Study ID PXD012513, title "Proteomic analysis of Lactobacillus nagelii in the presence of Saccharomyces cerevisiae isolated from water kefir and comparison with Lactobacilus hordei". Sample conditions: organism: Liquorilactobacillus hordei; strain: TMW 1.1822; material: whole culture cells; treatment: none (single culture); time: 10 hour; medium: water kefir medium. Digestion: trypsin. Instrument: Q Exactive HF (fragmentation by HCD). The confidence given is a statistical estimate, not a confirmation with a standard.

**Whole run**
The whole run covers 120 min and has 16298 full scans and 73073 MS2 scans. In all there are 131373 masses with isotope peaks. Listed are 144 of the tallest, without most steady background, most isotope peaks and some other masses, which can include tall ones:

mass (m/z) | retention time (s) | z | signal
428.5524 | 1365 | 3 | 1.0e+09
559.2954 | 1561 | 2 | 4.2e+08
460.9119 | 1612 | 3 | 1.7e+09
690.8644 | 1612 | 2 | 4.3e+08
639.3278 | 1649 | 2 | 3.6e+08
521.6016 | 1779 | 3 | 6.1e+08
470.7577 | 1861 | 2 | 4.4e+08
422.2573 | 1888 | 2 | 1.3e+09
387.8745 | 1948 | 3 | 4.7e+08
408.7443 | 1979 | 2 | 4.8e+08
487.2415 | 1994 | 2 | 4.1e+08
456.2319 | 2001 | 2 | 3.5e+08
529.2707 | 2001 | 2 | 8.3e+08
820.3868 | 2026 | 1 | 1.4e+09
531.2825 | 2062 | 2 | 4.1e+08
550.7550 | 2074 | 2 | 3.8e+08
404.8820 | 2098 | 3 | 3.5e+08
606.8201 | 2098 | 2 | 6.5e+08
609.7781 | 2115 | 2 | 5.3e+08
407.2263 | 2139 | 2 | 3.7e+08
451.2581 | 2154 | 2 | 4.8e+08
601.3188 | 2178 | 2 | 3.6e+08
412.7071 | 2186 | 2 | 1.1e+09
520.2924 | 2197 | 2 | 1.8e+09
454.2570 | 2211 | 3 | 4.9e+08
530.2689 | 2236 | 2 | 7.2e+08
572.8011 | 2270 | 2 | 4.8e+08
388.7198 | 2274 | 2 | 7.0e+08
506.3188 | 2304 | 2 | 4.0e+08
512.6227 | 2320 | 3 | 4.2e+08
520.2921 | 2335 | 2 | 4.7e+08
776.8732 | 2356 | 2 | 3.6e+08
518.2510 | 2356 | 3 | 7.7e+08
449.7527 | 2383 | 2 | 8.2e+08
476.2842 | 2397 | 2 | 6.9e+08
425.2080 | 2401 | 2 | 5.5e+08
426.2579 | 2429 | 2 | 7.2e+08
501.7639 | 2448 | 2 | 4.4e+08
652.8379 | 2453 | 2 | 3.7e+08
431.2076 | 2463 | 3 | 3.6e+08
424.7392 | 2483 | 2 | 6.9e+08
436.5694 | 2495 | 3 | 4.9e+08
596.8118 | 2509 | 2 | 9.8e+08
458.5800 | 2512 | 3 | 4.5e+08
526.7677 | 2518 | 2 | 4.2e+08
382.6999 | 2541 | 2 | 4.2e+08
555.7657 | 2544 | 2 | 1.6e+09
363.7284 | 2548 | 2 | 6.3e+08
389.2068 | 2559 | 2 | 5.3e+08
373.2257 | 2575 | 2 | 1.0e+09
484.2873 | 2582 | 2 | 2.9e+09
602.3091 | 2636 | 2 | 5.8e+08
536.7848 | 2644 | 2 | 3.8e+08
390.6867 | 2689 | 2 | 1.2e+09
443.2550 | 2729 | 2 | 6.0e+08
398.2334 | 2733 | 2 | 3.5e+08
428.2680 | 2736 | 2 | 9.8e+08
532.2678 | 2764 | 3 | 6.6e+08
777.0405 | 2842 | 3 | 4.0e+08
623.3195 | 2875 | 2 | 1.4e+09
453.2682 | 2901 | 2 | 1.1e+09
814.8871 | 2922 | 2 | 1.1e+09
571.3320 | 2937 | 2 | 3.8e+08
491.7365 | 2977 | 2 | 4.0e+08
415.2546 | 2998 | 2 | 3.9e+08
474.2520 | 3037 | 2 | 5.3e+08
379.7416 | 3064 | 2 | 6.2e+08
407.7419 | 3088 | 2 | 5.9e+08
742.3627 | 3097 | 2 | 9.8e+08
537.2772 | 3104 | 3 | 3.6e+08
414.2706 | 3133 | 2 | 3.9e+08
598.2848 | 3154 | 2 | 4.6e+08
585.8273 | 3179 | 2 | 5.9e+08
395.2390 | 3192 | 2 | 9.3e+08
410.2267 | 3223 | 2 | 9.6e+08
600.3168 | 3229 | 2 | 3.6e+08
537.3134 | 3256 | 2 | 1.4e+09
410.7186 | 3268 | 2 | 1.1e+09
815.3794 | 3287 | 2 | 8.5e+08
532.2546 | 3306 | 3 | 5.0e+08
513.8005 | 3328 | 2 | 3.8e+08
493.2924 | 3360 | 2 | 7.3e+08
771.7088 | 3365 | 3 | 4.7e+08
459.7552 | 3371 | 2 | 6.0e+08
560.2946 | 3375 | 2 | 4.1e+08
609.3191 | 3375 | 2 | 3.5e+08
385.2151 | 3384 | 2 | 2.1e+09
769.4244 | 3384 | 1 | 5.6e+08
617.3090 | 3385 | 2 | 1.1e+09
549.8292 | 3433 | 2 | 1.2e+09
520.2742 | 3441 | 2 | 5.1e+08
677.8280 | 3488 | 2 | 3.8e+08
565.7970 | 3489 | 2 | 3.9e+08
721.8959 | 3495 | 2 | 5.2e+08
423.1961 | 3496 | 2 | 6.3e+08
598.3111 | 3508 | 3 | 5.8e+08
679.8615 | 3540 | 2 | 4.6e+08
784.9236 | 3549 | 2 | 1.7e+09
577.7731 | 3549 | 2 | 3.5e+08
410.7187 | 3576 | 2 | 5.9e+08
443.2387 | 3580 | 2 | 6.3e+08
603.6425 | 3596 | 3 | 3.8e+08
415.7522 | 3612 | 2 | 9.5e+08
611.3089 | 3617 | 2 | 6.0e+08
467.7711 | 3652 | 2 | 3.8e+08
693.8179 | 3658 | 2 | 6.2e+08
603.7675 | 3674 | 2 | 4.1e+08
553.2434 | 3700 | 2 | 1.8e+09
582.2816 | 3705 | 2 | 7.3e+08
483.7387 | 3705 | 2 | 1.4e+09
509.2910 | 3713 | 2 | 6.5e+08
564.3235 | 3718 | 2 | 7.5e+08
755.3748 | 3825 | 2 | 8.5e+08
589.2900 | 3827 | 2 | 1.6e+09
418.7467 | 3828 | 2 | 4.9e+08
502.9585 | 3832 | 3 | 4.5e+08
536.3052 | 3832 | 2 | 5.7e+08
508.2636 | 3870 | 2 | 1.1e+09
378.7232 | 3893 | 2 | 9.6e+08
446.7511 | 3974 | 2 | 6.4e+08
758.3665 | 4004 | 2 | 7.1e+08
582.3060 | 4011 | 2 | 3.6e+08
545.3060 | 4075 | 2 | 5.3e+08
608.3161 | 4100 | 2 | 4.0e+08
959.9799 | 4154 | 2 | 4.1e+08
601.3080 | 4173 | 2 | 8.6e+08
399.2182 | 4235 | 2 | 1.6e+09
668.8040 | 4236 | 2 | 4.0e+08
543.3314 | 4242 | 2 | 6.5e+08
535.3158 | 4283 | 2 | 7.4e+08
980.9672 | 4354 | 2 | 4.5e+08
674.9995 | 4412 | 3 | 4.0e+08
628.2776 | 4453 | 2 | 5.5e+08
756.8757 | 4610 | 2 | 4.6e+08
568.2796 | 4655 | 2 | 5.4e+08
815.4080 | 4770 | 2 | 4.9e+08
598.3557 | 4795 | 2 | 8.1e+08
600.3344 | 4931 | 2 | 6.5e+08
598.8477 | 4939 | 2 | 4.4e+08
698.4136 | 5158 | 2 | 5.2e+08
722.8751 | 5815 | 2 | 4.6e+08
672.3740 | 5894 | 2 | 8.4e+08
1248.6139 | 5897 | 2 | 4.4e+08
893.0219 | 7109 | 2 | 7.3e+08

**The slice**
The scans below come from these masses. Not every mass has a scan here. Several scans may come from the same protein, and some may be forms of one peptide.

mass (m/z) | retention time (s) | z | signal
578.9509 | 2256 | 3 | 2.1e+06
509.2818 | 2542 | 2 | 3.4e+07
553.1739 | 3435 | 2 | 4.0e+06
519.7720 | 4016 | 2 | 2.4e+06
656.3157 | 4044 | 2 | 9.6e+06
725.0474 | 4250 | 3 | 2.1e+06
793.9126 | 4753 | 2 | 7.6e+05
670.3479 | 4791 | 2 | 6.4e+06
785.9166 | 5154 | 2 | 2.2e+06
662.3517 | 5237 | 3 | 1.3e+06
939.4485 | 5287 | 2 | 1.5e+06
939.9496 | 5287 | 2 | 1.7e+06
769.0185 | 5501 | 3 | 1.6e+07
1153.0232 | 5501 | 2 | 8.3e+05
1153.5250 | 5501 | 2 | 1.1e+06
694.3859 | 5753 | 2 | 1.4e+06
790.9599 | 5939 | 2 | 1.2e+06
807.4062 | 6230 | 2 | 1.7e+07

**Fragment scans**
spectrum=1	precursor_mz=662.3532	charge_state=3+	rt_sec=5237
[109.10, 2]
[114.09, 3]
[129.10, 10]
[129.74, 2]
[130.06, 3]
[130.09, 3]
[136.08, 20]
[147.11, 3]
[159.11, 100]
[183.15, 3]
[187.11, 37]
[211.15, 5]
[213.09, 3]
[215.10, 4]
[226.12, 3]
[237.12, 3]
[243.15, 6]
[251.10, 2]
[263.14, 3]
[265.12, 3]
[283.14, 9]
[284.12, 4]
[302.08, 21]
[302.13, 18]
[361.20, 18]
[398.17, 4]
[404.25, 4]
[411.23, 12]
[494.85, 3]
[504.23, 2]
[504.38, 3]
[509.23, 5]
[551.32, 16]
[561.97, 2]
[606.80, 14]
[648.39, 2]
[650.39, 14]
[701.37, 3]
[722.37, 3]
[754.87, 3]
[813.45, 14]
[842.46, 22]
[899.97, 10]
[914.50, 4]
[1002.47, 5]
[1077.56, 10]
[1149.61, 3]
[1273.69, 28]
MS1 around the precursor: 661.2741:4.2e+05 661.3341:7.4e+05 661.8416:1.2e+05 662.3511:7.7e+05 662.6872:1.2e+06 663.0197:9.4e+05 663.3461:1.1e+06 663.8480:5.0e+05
Putative peptide: SVDPANKPVYTYVFSGIK
Confidence in the match: confident
Alternative assignments: n/a
Labelled peaks:
ion	m/z
y1+	147.11
y3++	159.11
y4+	404.25
y5+	551.32
y6+	650.39
y7+	813.45
y8+	914.50
y9+	1077.56
y11+	1273.69
y15++	842.46
y15+++	561.97
y16++	899.97
b2+	187.11
b3+	302.13
y1-H2O+	129.10
y1-NH3+	130.09
b3-H2O+	284.12
int(DP)	213.09
int(VD)	215.10
int(YT-CO)	237.12
int(NK)	243.15
int(VY)	263.14
int(YT)	265.12
int(PAN)	283.14
int(DPAN)	398.17
int(PANK)	411.23
immonium Y	136.08

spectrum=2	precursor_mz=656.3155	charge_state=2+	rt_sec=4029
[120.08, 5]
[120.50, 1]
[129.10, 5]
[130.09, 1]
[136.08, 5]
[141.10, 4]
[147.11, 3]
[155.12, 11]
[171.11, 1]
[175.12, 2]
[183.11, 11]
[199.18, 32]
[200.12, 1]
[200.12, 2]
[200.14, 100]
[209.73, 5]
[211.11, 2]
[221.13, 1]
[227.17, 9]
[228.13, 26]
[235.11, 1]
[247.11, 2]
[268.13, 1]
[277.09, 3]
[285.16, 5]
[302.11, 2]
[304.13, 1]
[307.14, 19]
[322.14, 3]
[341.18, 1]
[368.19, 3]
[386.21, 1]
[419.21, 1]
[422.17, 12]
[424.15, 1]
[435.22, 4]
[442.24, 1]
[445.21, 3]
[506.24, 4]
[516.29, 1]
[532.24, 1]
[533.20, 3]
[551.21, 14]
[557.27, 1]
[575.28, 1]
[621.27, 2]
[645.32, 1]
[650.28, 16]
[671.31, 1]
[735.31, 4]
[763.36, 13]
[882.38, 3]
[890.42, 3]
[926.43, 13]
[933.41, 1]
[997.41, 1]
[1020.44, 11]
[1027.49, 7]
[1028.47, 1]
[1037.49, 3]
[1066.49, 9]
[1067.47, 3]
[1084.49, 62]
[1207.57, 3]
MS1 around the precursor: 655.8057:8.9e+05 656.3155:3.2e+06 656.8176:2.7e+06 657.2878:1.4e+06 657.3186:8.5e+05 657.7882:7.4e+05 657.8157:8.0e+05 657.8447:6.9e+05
Putative peptide: NIGTYLVEDC(+57.02)K
Confidence in the match: confident
Alternative assignments: n/a
Labelled peaks:
ion	m/z
y1+	147.11
y2+	307.14
y3+	422.17
y4+	551.21
y5+	650.28
y6+	763.36
y7+	926.43
y9+	1084.49
b2+	228.13
b3+	285.16
b4+	386.21
y1-H2O+	129.10
y1-NH3+	130.09
y4-H2O+	533.20
y9-H2O+	1066.49
y9-NH3+	1067.47
b2-NH3+	211.11
b3-NH3+	268.13
b4-H2O+	368.19
b5-NH3+	532.24
b6-NH3+	645.32
a2+	200.14
int(IG)	171.11
int(GTY-H2O)	304.13
int(GTY)	322.14
int(IGTY)	435.22
immonium Y	136.08
Likely interfering peptide: LISDFNDSPM(+15.99)R [z=2] - y1+ 175.12, b2+ 227.17, y3+ 419.21, y4+ 506.24, y5+ 621.27, y6+ 735.31, y7+ 882.38, y8+ 997.41

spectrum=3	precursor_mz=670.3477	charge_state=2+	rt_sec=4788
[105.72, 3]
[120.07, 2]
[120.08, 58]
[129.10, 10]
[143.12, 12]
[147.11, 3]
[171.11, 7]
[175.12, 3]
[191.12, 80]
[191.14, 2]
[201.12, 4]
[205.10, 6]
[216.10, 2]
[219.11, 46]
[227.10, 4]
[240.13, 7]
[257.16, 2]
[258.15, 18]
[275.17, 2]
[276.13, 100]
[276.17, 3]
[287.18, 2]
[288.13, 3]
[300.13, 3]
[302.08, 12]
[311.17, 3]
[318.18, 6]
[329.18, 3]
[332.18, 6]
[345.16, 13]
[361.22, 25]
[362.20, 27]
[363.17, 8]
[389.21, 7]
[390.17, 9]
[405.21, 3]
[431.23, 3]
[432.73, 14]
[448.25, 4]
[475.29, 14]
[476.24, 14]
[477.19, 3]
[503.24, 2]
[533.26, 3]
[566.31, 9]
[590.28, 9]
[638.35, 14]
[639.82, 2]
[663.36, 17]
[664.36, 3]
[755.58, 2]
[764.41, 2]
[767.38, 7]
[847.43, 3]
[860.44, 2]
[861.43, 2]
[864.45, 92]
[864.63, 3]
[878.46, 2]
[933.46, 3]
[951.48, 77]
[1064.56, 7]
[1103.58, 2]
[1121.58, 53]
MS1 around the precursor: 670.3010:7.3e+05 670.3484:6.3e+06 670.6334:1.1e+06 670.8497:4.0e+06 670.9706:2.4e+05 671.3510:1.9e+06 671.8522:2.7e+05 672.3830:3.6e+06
Putative peptide: AFGLSPEYLSQK
Confidence in the match: confident
Alternative assignments: n/a
Labelled peaks:
ion	m/z
y1+	147.11
y2+	275.17
y3+	362.20
y4+	475.29
y5+	638.35
y7+	864.45
y7++	432.73
y8+	951.48
y9+	1064.56
y10+	1121.58
b2+	219.11
b3+	276.13
b4+	389.21
b5+	476.24
y1-H2O+	129.10
y2-H2O+	257.16
y2-NH3+	258.15
y8-H2O+	933.46
y10-H2O+	1103.58
a2+	191.12
a4+	361.22
a5+	448.25
int(GL-CO)	143.12
int(GL)	171.11
int(LS)	201.12
int(FG)	205.10
int(SQ)	216.10
int(PE)	227.10
int(FGL)	318.18
int(LSQ)	329.18
int(PEY)	390.17
int(FGLS)	405.21
int(PEYLS)	590.28
immonium F	120.08

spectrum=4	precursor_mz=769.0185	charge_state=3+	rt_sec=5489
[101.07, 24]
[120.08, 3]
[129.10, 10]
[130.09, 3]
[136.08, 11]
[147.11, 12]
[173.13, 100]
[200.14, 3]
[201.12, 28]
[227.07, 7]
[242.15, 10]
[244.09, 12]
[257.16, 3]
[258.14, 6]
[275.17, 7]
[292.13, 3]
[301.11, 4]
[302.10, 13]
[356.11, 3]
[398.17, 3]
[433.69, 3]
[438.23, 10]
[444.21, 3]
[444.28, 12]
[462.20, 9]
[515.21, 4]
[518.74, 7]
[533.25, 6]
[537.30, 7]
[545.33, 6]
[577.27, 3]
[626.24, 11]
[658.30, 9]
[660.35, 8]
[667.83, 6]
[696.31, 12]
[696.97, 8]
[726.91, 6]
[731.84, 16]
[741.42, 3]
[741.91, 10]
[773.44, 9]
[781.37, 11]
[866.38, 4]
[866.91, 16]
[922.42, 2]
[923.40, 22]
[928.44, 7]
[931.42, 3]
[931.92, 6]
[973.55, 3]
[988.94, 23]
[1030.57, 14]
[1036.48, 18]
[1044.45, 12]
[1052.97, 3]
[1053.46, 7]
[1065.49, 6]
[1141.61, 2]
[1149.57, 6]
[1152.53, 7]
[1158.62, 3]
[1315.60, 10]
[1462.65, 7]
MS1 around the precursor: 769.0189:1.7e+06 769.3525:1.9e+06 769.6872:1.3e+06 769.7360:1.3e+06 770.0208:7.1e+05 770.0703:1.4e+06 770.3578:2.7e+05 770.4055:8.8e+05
Putative peptide: SLQDEGNVFYSHFEDVYQK
Confidence in the match: confident
Alternative assignments: n/a
Labelled peaks:
ion	m/z
y1+	147.11
y2+	275.17
y3+	438.23
y4+	537.30
y6+	781.37
y7+	928.44
y8+	1065.49
y8++	533.25
y9+	1152.53
y10+	1315.60
y10++	658.30
y11+	1462.65
y11++	731.84
y14++	866.91
y15++	931.42
y16++	988.94
y17++	1052.97
b2+	201.12
b4+	444.21
y1-H2O+	129.10
y1-NH3+	130.09
y2-H2O+	257.16
y2-NH3+	258.14
y15-H2O++	922.42
y17-NH3++	1044.45
a2+	173.13
int(LQ)	242.15
int(QD)	244.09
int(YQ)	292.13
int(EGN)	301.11
int(DEG)	302.10
int(FYS)	398.17
immonium Q	101.07
immonium F	120.08
immonium Y	136.08
y15++ isotope	931.92

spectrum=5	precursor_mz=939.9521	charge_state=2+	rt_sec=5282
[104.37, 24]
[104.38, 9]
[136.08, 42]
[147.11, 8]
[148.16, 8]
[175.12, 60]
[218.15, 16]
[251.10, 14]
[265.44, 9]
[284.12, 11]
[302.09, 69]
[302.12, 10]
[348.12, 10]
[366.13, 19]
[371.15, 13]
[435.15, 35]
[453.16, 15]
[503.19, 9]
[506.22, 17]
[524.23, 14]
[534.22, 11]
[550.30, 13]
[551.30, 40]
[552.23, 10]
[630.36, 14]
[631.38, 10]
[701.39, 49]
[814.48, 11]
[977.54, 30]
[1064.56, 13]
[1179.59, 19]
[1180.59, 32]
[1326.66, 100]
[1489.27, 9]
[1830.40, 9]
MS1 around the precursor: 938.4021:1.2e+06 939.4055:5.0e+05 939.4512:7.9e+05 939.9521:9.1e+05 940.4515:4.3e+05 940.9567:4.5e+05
Putative peptide: YSDSVFDSYIANAQVAK with an M+1 precursor
Confidence in the match: confident
Alternative assignments: n/a
Labelled peaks:
ion	m/z
y1+	147.11
y2+	218.15
y6+	630.36
y7+	701.39
y8+	814.48
y9+	977.54
y10+	1064.56
y11+	1179.59
y12+	1326.66
b2+	251.10
b3+	366.13
b4+	453.16
b5+	552.23
b3-H2O+	348.12
b4-H2O+	435.15
b5-H2O+	534.22
a5+	524.23
immonium Y	136.08
y11+ isotope	1180.59

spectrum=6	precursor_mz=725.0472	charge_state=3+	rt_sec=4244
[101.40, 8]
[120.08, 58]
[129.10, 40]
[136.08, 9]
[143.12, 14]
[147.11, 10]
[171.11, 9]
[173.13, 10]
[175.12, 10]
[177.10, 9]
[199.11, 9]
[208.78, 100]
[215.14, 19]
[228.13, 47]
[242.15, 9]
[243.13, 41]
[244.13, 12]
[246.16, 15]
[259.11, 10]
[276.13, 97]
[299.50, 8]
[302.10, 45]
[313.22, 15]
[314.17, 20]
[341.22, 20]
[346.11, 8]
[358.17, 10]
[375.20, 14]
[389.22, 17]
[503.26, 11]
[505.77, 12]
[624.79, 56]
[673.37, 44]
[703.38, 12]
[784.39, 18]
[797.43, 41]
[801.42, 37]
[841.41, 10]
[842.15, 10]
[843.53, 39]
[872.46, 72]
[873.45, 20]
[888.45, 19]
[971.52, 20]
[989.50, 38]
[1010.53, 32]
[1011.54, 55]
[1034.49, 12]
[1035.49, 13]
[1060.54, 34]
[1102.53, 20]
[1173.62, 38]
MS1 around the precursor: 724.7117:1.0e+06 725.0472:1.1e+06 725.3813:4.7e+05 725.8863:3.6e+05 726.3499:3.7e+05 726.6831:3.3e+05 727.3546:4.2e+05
Putative peptide: TNKLDDATVSGVVAQGLQNNK with an M+1 precursor
Confidence in the match: probable
Alternative assignments: n/a
Labelled peaks:
ion	m/z
y1+	147.11
y3+	375.20
y4+	503.26
y6+	673.37
y7+	801.42
y8+	872.46
y9+	971.52
b11+	1102.53
y1-H2O+	129.10
y2-NH3+	244.13
y3-NH3+	358.17
y7-NH3+	784.39
b8-H2O+	841.41

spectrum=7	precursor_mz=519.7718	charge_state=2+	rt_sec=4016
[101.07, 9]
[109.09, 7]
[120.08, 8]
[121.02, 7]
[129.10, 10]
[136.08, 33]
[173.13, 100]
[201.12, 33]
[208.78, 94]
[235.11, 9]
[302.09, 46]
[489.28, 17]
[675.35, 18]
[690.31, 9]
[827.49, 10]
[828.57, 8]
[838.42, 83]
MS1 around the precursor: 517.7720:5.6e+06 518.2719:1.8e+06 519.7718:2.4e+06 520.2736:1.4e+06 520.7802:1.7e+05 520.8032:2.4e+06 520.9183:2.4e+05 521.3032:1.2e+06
Putative peptide: TVYWSNLR
Confidence in the match: probable
Alternative assignments: n/a
Labelled peaks:
ion	m/z
y4+	489.28
y5+	675.35
y6+	838.42
b2+	201.12
a2+	173.13
immonium Y	136.08

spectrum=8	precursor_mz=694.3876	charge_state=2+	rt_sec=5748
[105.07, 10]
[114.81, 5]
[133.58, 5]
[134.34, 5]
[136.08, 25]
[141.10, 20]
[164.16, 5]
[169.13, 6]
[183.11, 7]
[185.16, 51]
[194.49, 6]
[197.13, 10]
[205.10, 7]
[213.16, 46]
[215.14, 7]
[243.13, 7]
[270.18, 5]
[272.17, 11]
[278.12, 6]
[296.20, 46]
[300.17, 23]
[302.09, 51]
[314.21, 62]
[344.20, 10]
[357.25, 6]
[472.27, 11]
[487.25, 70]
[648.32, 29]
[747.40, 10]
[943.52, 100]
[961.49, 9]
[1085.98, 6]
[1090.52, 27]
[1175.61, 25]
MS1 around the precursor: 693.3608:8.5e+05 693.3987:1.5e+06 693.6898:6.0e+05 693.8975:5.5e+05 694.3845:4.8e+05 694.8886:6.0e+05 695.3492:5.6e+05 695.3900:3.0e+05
Putative peptide: LVTMPVFLPQDK
Confidence in the match: probable
Alternative assignments: n/a
Labelled peaks:
ion	m/z
y4+	487.25
y6+	747.40
y8+	943.52
y8++	472.27
y10+	1175.61
b2+	213.16
b3+	314.21
b3-H2O+	296.20
a2+	185.16
int(PV-CO)	169.13
int(PV)	197.13
int(PVF)	344.20

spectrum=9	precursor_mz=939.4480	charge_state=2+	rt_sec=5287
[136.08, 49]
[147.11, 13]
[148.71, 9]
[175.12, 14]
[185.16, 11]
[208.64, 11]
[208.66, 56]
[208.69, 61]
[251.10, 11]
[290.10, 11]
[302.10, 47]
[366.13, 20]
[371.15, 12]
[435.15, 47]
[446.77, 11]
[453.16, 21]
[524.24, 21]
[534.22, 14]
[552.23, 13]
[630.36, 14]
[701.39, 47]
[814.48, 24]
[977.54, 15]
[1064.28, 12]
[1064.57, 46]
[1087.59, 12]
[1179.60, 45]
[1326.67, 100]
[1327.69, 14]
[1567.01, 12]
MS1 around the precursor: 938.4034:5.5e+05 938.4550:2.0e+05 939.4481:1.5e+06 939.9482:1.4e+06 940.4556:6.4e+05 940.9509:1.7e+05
Putative peptide: YSDSVFDSYIANAQVAK
Confidence in the match: confident
Alternative assignments: n/a
Labelled peaks:
ion	m/z
y1+	147.11
y6+	630.36
y7+	701.39
y8+	814.48
y9+	977.54
y10+	1064.57
y11+	1179.60
y12+	1326.67
b2+	251.10
b3+	366.13
b4+	453.16
b5+	552.23
b4-H2O+	435.15
b5-H2O+	534.22
a5+	524.24
int(SDS)	290.10
immonium Y	136.08

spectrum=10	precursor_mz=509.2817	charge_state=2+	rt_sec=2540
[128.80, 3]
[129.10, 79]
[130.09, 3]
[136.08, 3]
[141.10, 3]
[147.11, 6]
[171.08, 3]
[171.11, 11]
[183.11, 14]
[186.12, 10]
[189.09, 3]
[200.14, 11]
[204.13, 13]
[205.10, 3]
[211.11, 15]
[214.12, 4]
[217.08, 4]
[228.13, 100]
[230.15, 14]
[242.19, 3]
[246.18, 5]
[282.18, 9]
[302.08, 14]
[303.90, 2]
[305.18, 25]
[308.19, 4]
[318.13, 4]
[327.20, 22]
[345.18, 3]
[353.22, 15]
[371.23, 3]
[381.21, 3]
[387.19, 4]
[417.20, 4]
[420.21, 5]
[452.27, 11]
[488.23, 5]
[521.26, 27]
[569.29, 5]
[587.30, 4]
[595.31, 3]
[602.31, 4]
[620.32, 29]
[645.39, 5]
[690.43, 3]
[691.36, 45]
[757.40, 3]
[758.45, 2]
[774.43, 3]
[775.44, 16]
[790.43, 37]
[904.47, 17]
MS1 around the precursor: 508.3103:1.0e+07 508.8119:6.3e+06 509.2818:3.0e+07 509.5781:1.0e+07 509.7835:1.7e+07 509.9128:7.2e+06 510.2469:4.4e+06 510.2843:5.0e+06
Putative peptide: INVAVTDTKG
Confidence in the match: confident
Alternative assignments: n/a
Labelled peaks:
ion	m/z
y2+	204.13
y3+	305.18
y4+	420.21
y5+	521.26
y6+	620.32
y7+	691.36
y8+	790.43
y9+	904.47
b2+	228.13
b3+	327.20
y2-H2O+	186.12
b2-NH3+	211.11
b4-NH3+	381.21
a2+	200.14
int(VA)	171.11
int(TD-CO)	189.09
int(NV)	214.12
int(TD)	217.08
int(TK)	230.15
int(TDT)	318.13
int(DTK)	345.18
int(VAVT)	371.23
int(AVTD)	387.19
int(VTDT)	417.20

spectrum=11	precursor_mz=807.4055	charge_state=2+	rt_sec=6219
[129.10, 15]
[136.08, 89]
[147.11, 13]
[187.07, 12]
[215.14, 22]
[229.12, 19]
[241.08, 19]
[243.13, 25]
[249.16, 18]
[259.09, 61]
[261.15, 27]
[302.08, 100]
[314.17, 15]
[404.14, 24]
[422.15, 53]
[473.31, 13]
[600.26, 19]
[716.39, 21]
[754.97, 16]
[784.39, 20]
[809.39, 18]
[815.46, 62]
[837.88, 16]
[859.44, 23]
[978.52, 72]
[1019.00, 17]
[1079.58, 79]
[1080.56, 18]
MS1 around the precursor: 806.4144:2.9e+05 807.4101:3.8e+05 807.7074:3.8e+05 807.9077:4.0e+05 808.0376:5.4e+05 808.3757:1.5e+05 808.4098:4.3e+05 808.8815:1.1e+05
Putative peptide: EEYLTYVENLVNK
Confidence in the match: confident
Alternative assignments: n/a
Labelled peaks:
ion	m/z
y1+	147.11
y2+	261.15
y4+	473.31
y6+	716.39
y7+	815.46
y8+	978.52
y9+	1079.58
b2+	259.09
b3+	422.15
y1-H2O+	129.10
b2-H2O+	241.08
b3-H2O+	404.14
int(LT)	215.14
int(VE)	229.12
immonium Y	136.08

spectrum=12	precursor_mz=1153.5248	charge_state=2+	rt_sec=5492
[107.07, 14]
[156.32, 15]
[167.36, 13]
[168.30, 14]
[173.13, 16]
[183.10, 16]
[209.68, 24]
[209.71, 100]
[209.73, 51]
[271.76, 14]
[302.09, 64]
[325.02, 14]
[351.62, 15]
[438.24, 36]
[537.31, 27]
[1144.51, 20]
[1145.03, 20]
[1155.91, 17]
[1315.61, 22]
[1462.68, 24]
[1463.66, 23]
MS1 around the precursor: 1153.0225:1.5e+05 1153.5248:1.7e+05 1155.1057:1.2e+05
Putative peptide: SLQDEGNVFYSHFEDVYQK with an M+1 precursor
Confidence in the match: possible
Alternative assignments: n/a
Labelled peaks:
ion	m/z
y3+	438.24
y4+	537.31
y10+	1315.61
y11+	1462.68
a2+	173.13
precursor-NH3++	1144.51

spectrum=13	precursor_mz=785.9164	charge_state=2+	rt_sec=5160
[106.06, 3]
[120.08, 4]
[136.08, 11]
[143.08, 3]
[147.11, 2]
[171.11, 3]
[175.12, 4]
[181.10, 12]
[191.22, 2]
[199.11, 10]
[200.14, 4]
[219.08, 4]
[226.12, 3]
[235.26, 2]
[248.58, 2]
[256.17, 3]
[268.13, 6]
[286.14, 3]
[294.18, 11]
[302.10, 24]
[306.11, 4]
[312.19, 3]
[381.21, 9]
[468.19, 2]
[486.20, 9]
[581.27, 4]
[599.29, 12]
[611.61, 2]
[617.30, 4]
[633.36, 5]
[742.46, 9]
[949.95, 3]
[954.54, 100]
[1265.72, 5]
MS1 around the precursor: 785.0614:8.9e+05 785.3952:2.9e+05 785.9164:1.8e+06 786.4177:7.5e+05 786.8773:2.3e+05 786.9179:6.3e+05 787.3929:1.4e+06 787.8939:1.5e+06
Putative peptide: SMSPTIPDGANVLIR
Confidence in the match: probable
Alternative assignments: n/a
Labelled peaks:
ion	m/z
y1+	175.12
y7+	742.46
y9+	954.54
y12+	1265.72
y12++	633.36
b2+	219.08
b3+	306.11
b6+	617.30
b5-H2O+	486.20
b6-H2O+	599.29
int(PT-CO)	171.11
int(PT-H2O)	181.10
int(PT)	199.11
int(SPT-H2O)	268.13
int(SPT)	286.14
int(PTI-H2O)	294.18
int(PTI)	312.19

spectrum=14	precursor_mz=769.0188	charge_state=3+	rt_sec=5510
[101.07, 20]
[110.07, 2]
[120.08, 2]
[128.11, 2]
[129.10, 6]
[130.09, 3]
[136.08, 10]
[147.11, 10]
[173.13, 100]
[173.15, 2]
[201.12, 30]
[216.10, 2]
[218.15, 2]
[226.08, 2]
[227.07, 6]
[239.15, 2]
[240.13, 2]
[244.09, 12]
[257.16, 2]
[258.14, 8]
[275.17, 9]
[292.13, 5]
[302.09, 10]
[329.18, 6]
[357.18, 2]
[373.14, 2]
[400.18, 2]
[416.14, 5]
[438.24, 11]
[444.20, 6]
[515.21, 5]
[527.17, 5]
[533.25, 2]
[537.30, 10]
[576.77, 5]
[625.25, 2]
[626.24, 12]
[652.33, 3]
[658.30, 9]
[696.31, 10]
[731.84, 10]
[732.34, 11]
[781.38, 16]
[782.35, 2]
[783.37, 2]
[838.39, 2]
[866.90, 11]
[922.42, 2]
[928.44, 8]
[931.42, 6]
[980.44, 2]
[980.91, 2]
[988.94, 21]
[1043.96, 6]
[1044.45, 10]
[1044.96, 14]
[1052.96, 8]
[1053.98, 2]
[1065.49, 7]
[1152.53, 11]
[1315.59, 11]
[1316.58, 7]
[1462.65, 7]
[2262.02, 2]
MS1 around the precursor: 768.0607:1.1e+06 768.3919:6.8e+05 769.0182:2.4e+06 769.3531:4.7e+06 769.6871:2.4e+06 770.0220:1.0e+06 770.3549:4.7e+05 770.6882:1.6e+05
Same precursor as scan 4 and at about the same time. Recurring here: scan 4's y10+, y10++, y11+, y11++, y14++, y15++, y16++ and y17++.
Putative peptide: SLQDEGNVFYSHFEDVYQK
Confidence in the match: confident
Alternative assignments: n/a
Labelled peaks:
ion	m/z
y1+	147.11
y2+	275.17
y3+	438.24
y4+	537.30
y5+	652.33
y6+	781.38
y7+	928.44
y8+	1065.49
y8++	533.25
y9+	1152.53
y9++	576.77
y10+	1315.59
y10++	658.30
y11+	1462.65
y11++	731.84
y13++	838.39
y14++	866.90
y15++	931.42
y16++	988.94
y17++	1052.96
b2+	201.12
b3+	329.18
b4+	444.20
y1-H2O+	129.10
y1-NH3+	130.09
y2-H2O+	257.16
y2-NH3+	258.14
y15-H2O++	922.42
y17-H2O++	1043.96
y17-NH3++	1044.45
a2+	173.13
int(QD)	244.09
int(YQ)	292.13
int(LQD)	357.18
int(QDE)	373.14
int(EGNV)	400.18
int(DEGN)	416.14
immonium Q	101.07
immonium H	110.07
immonium F	120.08
immonium Y	136.08
y11++ isotope	732.34
y17-NH3++ isotope	1044.96

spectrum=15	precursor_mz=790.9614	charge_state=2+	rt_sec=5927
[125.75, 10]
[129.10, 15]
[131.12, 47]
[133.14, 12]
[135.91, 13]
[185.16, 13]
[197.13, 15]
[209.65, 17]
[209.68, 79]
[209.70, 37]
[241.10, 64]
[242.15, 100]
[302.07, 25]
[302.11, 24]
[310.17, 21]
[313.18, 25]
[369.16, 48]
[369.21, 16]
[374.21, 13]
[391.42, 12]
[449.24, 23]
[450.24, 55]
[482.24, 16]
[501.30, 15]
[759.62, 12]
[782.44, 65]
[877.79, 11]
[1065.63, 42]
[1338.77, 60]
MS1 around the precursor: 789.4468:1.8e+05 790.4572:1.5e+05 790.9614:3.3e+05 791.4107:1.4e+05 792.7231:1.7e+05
Putative peptide: LQATTGIIPLYYVK with an M+1 precursor
Confidence in the match: likely
Alternative assignments: n/a
Labelled peaks:
ion	m/z
y6+	782.44
y9+	1065.63
y12+	1338.77
b2+	242.15
b3+	313.18
y1-H2O+	129.10
int(PLY)	374.21

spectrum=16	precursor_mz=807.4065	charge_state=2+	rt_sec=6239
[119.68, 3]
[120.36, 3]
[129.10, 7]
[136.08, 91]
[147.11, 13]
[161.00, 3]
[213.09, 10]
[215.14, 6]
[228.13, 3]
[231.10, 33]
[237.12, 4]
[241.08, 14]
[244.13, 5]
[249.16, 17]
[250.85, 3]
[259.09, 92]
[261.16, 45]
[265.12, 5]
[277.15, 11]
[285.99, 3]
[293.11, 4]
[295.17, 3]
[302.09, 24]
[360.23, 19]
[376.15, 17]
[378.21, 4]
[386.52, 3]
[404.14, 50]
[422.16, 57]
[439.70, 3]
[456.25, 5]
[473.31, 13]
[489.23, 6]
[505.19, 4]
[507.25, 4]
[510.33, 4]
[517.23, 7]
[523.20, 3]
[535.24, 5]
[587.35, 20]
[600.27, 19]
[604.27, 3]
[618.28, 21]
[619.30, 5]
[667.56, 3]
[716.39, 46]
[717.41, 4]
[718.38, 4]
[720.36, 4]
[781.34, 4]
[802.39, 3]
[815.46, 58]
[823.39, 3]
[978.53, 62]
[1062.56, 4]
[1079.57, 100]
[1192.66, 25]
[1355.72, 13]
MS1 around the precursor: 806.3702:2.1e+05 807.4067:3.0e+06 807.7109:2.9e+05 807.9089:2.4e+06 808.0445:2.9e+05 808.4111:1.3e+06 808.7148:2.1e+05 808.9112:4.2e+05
Same precursor as scan 11 and at about the same time. The peaks in common include that scan's b3+, y1+, y2+, y4+, y6+, y7+, y8+ and y9+.
Putative peptide: EEYLTYVENLVNK
Confidence in the match: confident
Alternative assignments: n/a
Labelled peaks:
ion	m/z
y1+	147.11
y2+	261.16
y3+	360.23
y4+	473.31
y5+	587.35
y6+	716.39
y7+	815.46
y8+	978.53
y9+	1079.57
y10+	1192.66
y11+	1355.72
b2+	259.09
b3+	422.16
b4+	535.24
y1-H2O+	129.10
y9-NH3+	1062.56
b2-H2O+	241.08
b3-H2O+	404.14
b4-H2O+	517.23
b5-H2O+	618.28
b6-H2O+	781.34
a2+	231.10
a4+	507.25
int(LT)	215.14
int(NL)	228.13
int(YL-CO)	249.16
int(YL)	277.15
int(EY)	293.11
int(VENL)	456.25
immonium Y	136.08

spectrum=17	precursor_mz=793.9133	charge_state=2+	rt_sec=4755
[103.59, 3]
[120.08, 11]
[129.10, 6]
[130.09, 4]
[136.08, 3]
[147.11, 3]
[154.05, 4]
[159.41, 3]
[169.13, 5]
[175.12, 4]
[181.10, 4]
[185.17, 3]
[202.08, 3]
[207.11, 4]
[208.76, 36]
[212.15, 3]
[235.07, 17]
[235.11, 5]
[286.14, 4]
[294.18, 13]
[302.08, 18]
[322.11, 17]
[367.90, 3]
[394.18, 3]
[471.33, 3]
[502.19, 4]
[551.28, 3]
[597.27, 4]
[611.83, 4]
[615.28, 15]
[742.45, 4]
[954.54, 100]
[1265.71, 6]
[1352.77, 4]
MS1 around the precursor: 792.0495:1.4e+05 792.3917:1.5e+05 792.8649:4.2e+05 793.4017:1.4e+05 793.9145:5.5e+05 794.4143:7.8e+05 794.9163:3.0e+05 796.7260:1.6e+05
Relative to scan 13, this peptide measures about 15.99 Da heavier. The peaks in common include scan 13's y1+, y7+, y9+ and y12+. Moved by the same mass: that scan's b2+ to 235.07, b3+ to 322.11.
Putative peptide: SM(+15.99)SPTIPDGANVLIR
Confidence in the match: probable
Alternative assignments: n/a
Labelled peaks:
ion	m/z
y1+	175.12
y7+	742.45
y9+	954.54
y12+	1265.71
y13+	1352.77
b2+	235.07
b3+	322.11
b5-H2O+	502.19
b6-H2O+	615.28
int(SPT)	286.14

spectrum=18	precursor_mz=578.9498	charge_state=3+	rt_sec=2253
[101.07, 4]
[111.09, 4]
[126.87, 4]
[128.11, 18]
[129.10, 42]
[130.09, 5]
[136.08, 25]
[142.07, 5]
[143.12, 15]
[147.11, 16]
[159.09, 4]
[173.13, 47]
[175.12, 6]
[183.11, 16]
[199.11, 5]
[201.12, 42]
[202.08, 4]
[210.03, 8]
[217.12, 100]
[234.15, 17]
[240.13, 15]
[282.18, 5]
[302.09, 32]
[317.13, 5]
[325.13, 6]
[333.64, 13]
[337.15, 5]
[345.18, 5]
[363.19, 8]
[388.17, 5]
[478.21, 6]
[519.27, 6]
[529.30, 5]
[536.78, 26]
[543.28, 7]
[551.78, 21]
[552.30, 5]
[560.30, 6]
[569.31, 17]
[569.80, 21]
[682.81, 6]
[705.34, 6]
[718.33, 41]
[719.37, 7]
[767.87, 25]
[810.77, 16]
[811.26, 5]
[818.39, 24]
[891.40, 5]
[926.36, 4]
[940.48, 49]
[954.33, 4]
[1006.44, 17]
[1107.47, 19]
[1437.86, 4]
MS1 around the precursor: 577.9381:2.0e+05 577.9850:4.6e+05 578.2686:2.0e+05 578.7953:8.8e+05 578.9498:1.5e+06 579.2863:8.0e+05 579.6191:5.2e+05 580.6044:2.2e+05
Putative peptide: VTVAEKTDADNLDESK
Confidence in the match: confident
Alternative assignments: n/a
Labelled peaks:
ion	m/z
y1+	147.11
y2+	234.15
y3+	363.19
y4+	478.21
y6+	705.34
y8+	891.40
y9+	1006.44
y10+	1107.47
y12++	682.81
y13++	718.33
y14++	767.87
y15++	818.39
b2+	201.12
y1-H2O+	129.10
y1-NH3+	130.09
y2-NH3+	217.12
y3-H2O+	345.18
b2-H2O+	183.11
b3-H2O+	282.18
a2+	173.13

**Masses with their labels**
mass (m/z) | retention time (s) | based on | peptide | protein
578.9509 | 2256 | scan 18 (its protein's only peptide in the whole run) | VTVAEKTDADNLDESK | DZANK-type domain-containing protein (A0A3S6QM23) (rests on one peptide)
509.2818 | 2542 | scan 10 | INVAVTDTKG | ABM domain-containing protein (A0A3S6QX41)
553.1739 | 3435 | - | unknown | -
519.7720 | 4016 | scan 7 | TVYWSNLR | Peptide ABC transporter substrate-binding protein (A0A3S6QPH9)
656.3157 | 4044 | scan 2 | NIGTYLVEDC(+57.02)K | ABM domain-containing protein (A0A3S6QX41)
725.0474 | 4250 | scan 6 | TNKLDDATVSGVVAQGLQNNK with an M+1 precursor | Peptide ABC transporter substrate-binding protein (A0A3S6QPH9)
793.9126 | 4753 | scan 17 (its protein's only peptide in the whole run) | SM(+15.99)SPTIPDGANVLIR | XRE family transcriptional regulator (A0A3S6QX02) (rests on one peptide)
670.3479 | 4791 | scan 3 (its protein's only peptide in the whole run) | AFGLSPEYLSQK | DUF1304 domain-containing protein (A0A3S6QPN4) (rests on one peptide)
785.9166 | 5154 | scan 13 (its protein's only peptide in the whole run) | SMSPTIPDGANVLIR | XRE family transcriptional regulator (A0A3S6QX02) (rests on one peptide)
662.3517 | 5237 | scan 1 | SVDPANKPVYTYVFSGIK | Peptide ABC transporter substrate-binding protein (A0A3S6QPH9)
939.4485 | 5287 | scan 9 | YSDSVFDSYIANAQVAK | Peptide ABC transporter substrate-binding protein (A0A3S6QPH9)
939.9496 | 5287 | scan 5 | YSDSVFDSYIANAQVAK with an M+1 precursor | Peptide ABC transporter substrate-binding protein (A0A3S6QPH9)
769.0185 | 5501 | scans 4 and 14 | SLQDEGNVFYSHFEDVYQK | ABM domain-containing protein (A0A3S6QX41)
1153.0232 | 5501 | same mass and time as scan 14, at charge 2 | SLQDEGNVFYSHFEDVYQK | ABM domain-containing protein (A0A3S6QX41)
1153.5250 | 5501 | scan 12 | SLQDEGNVFYSHFEDVYQK with an M+1 precursor (uncertain) | ABM domain-containing protein (A0A3S6QX41), if the peptide is right
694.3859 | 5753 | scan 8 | LVTMPVFLPQDK | Peptide ABC transporter substrate-binding protein (A0A3S6QPH9)
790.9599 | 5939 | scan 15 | LQATTGIIPLYYVK with an M+1 precursor (uncertain) | Peptide ABC transporter substrate-binding protein (A0A3S6QPH9), if the peptide is right
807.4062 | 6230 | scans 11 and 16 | EEYLTYVENLVNK | ABM domain-containing protein (A0A3S6QX41)

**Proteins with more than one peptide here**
- Scans 1, 5, 6, 7, 8 and 9: 5 peptides of Peptide ABC transporter substrate-binding protein (BSQ49_06940, A0A3S6QPH9, Liquorilactobacillus hordei). These scans cover residues 123-140, 179-190, 262-282, 467-483 and 486-493 of its 540 residues. Scan 15 may belong here too.
- Scans 2, 4, 10, 11, 14 and 16: 4 peptides of ABM domain-containing protein (BSQ49_11405, A0A3S6QX41, Liquorilactobacillus hordei). These scans cover residues 16-47 and 77-97 of its 97 residues. Scan 12 may belong here too.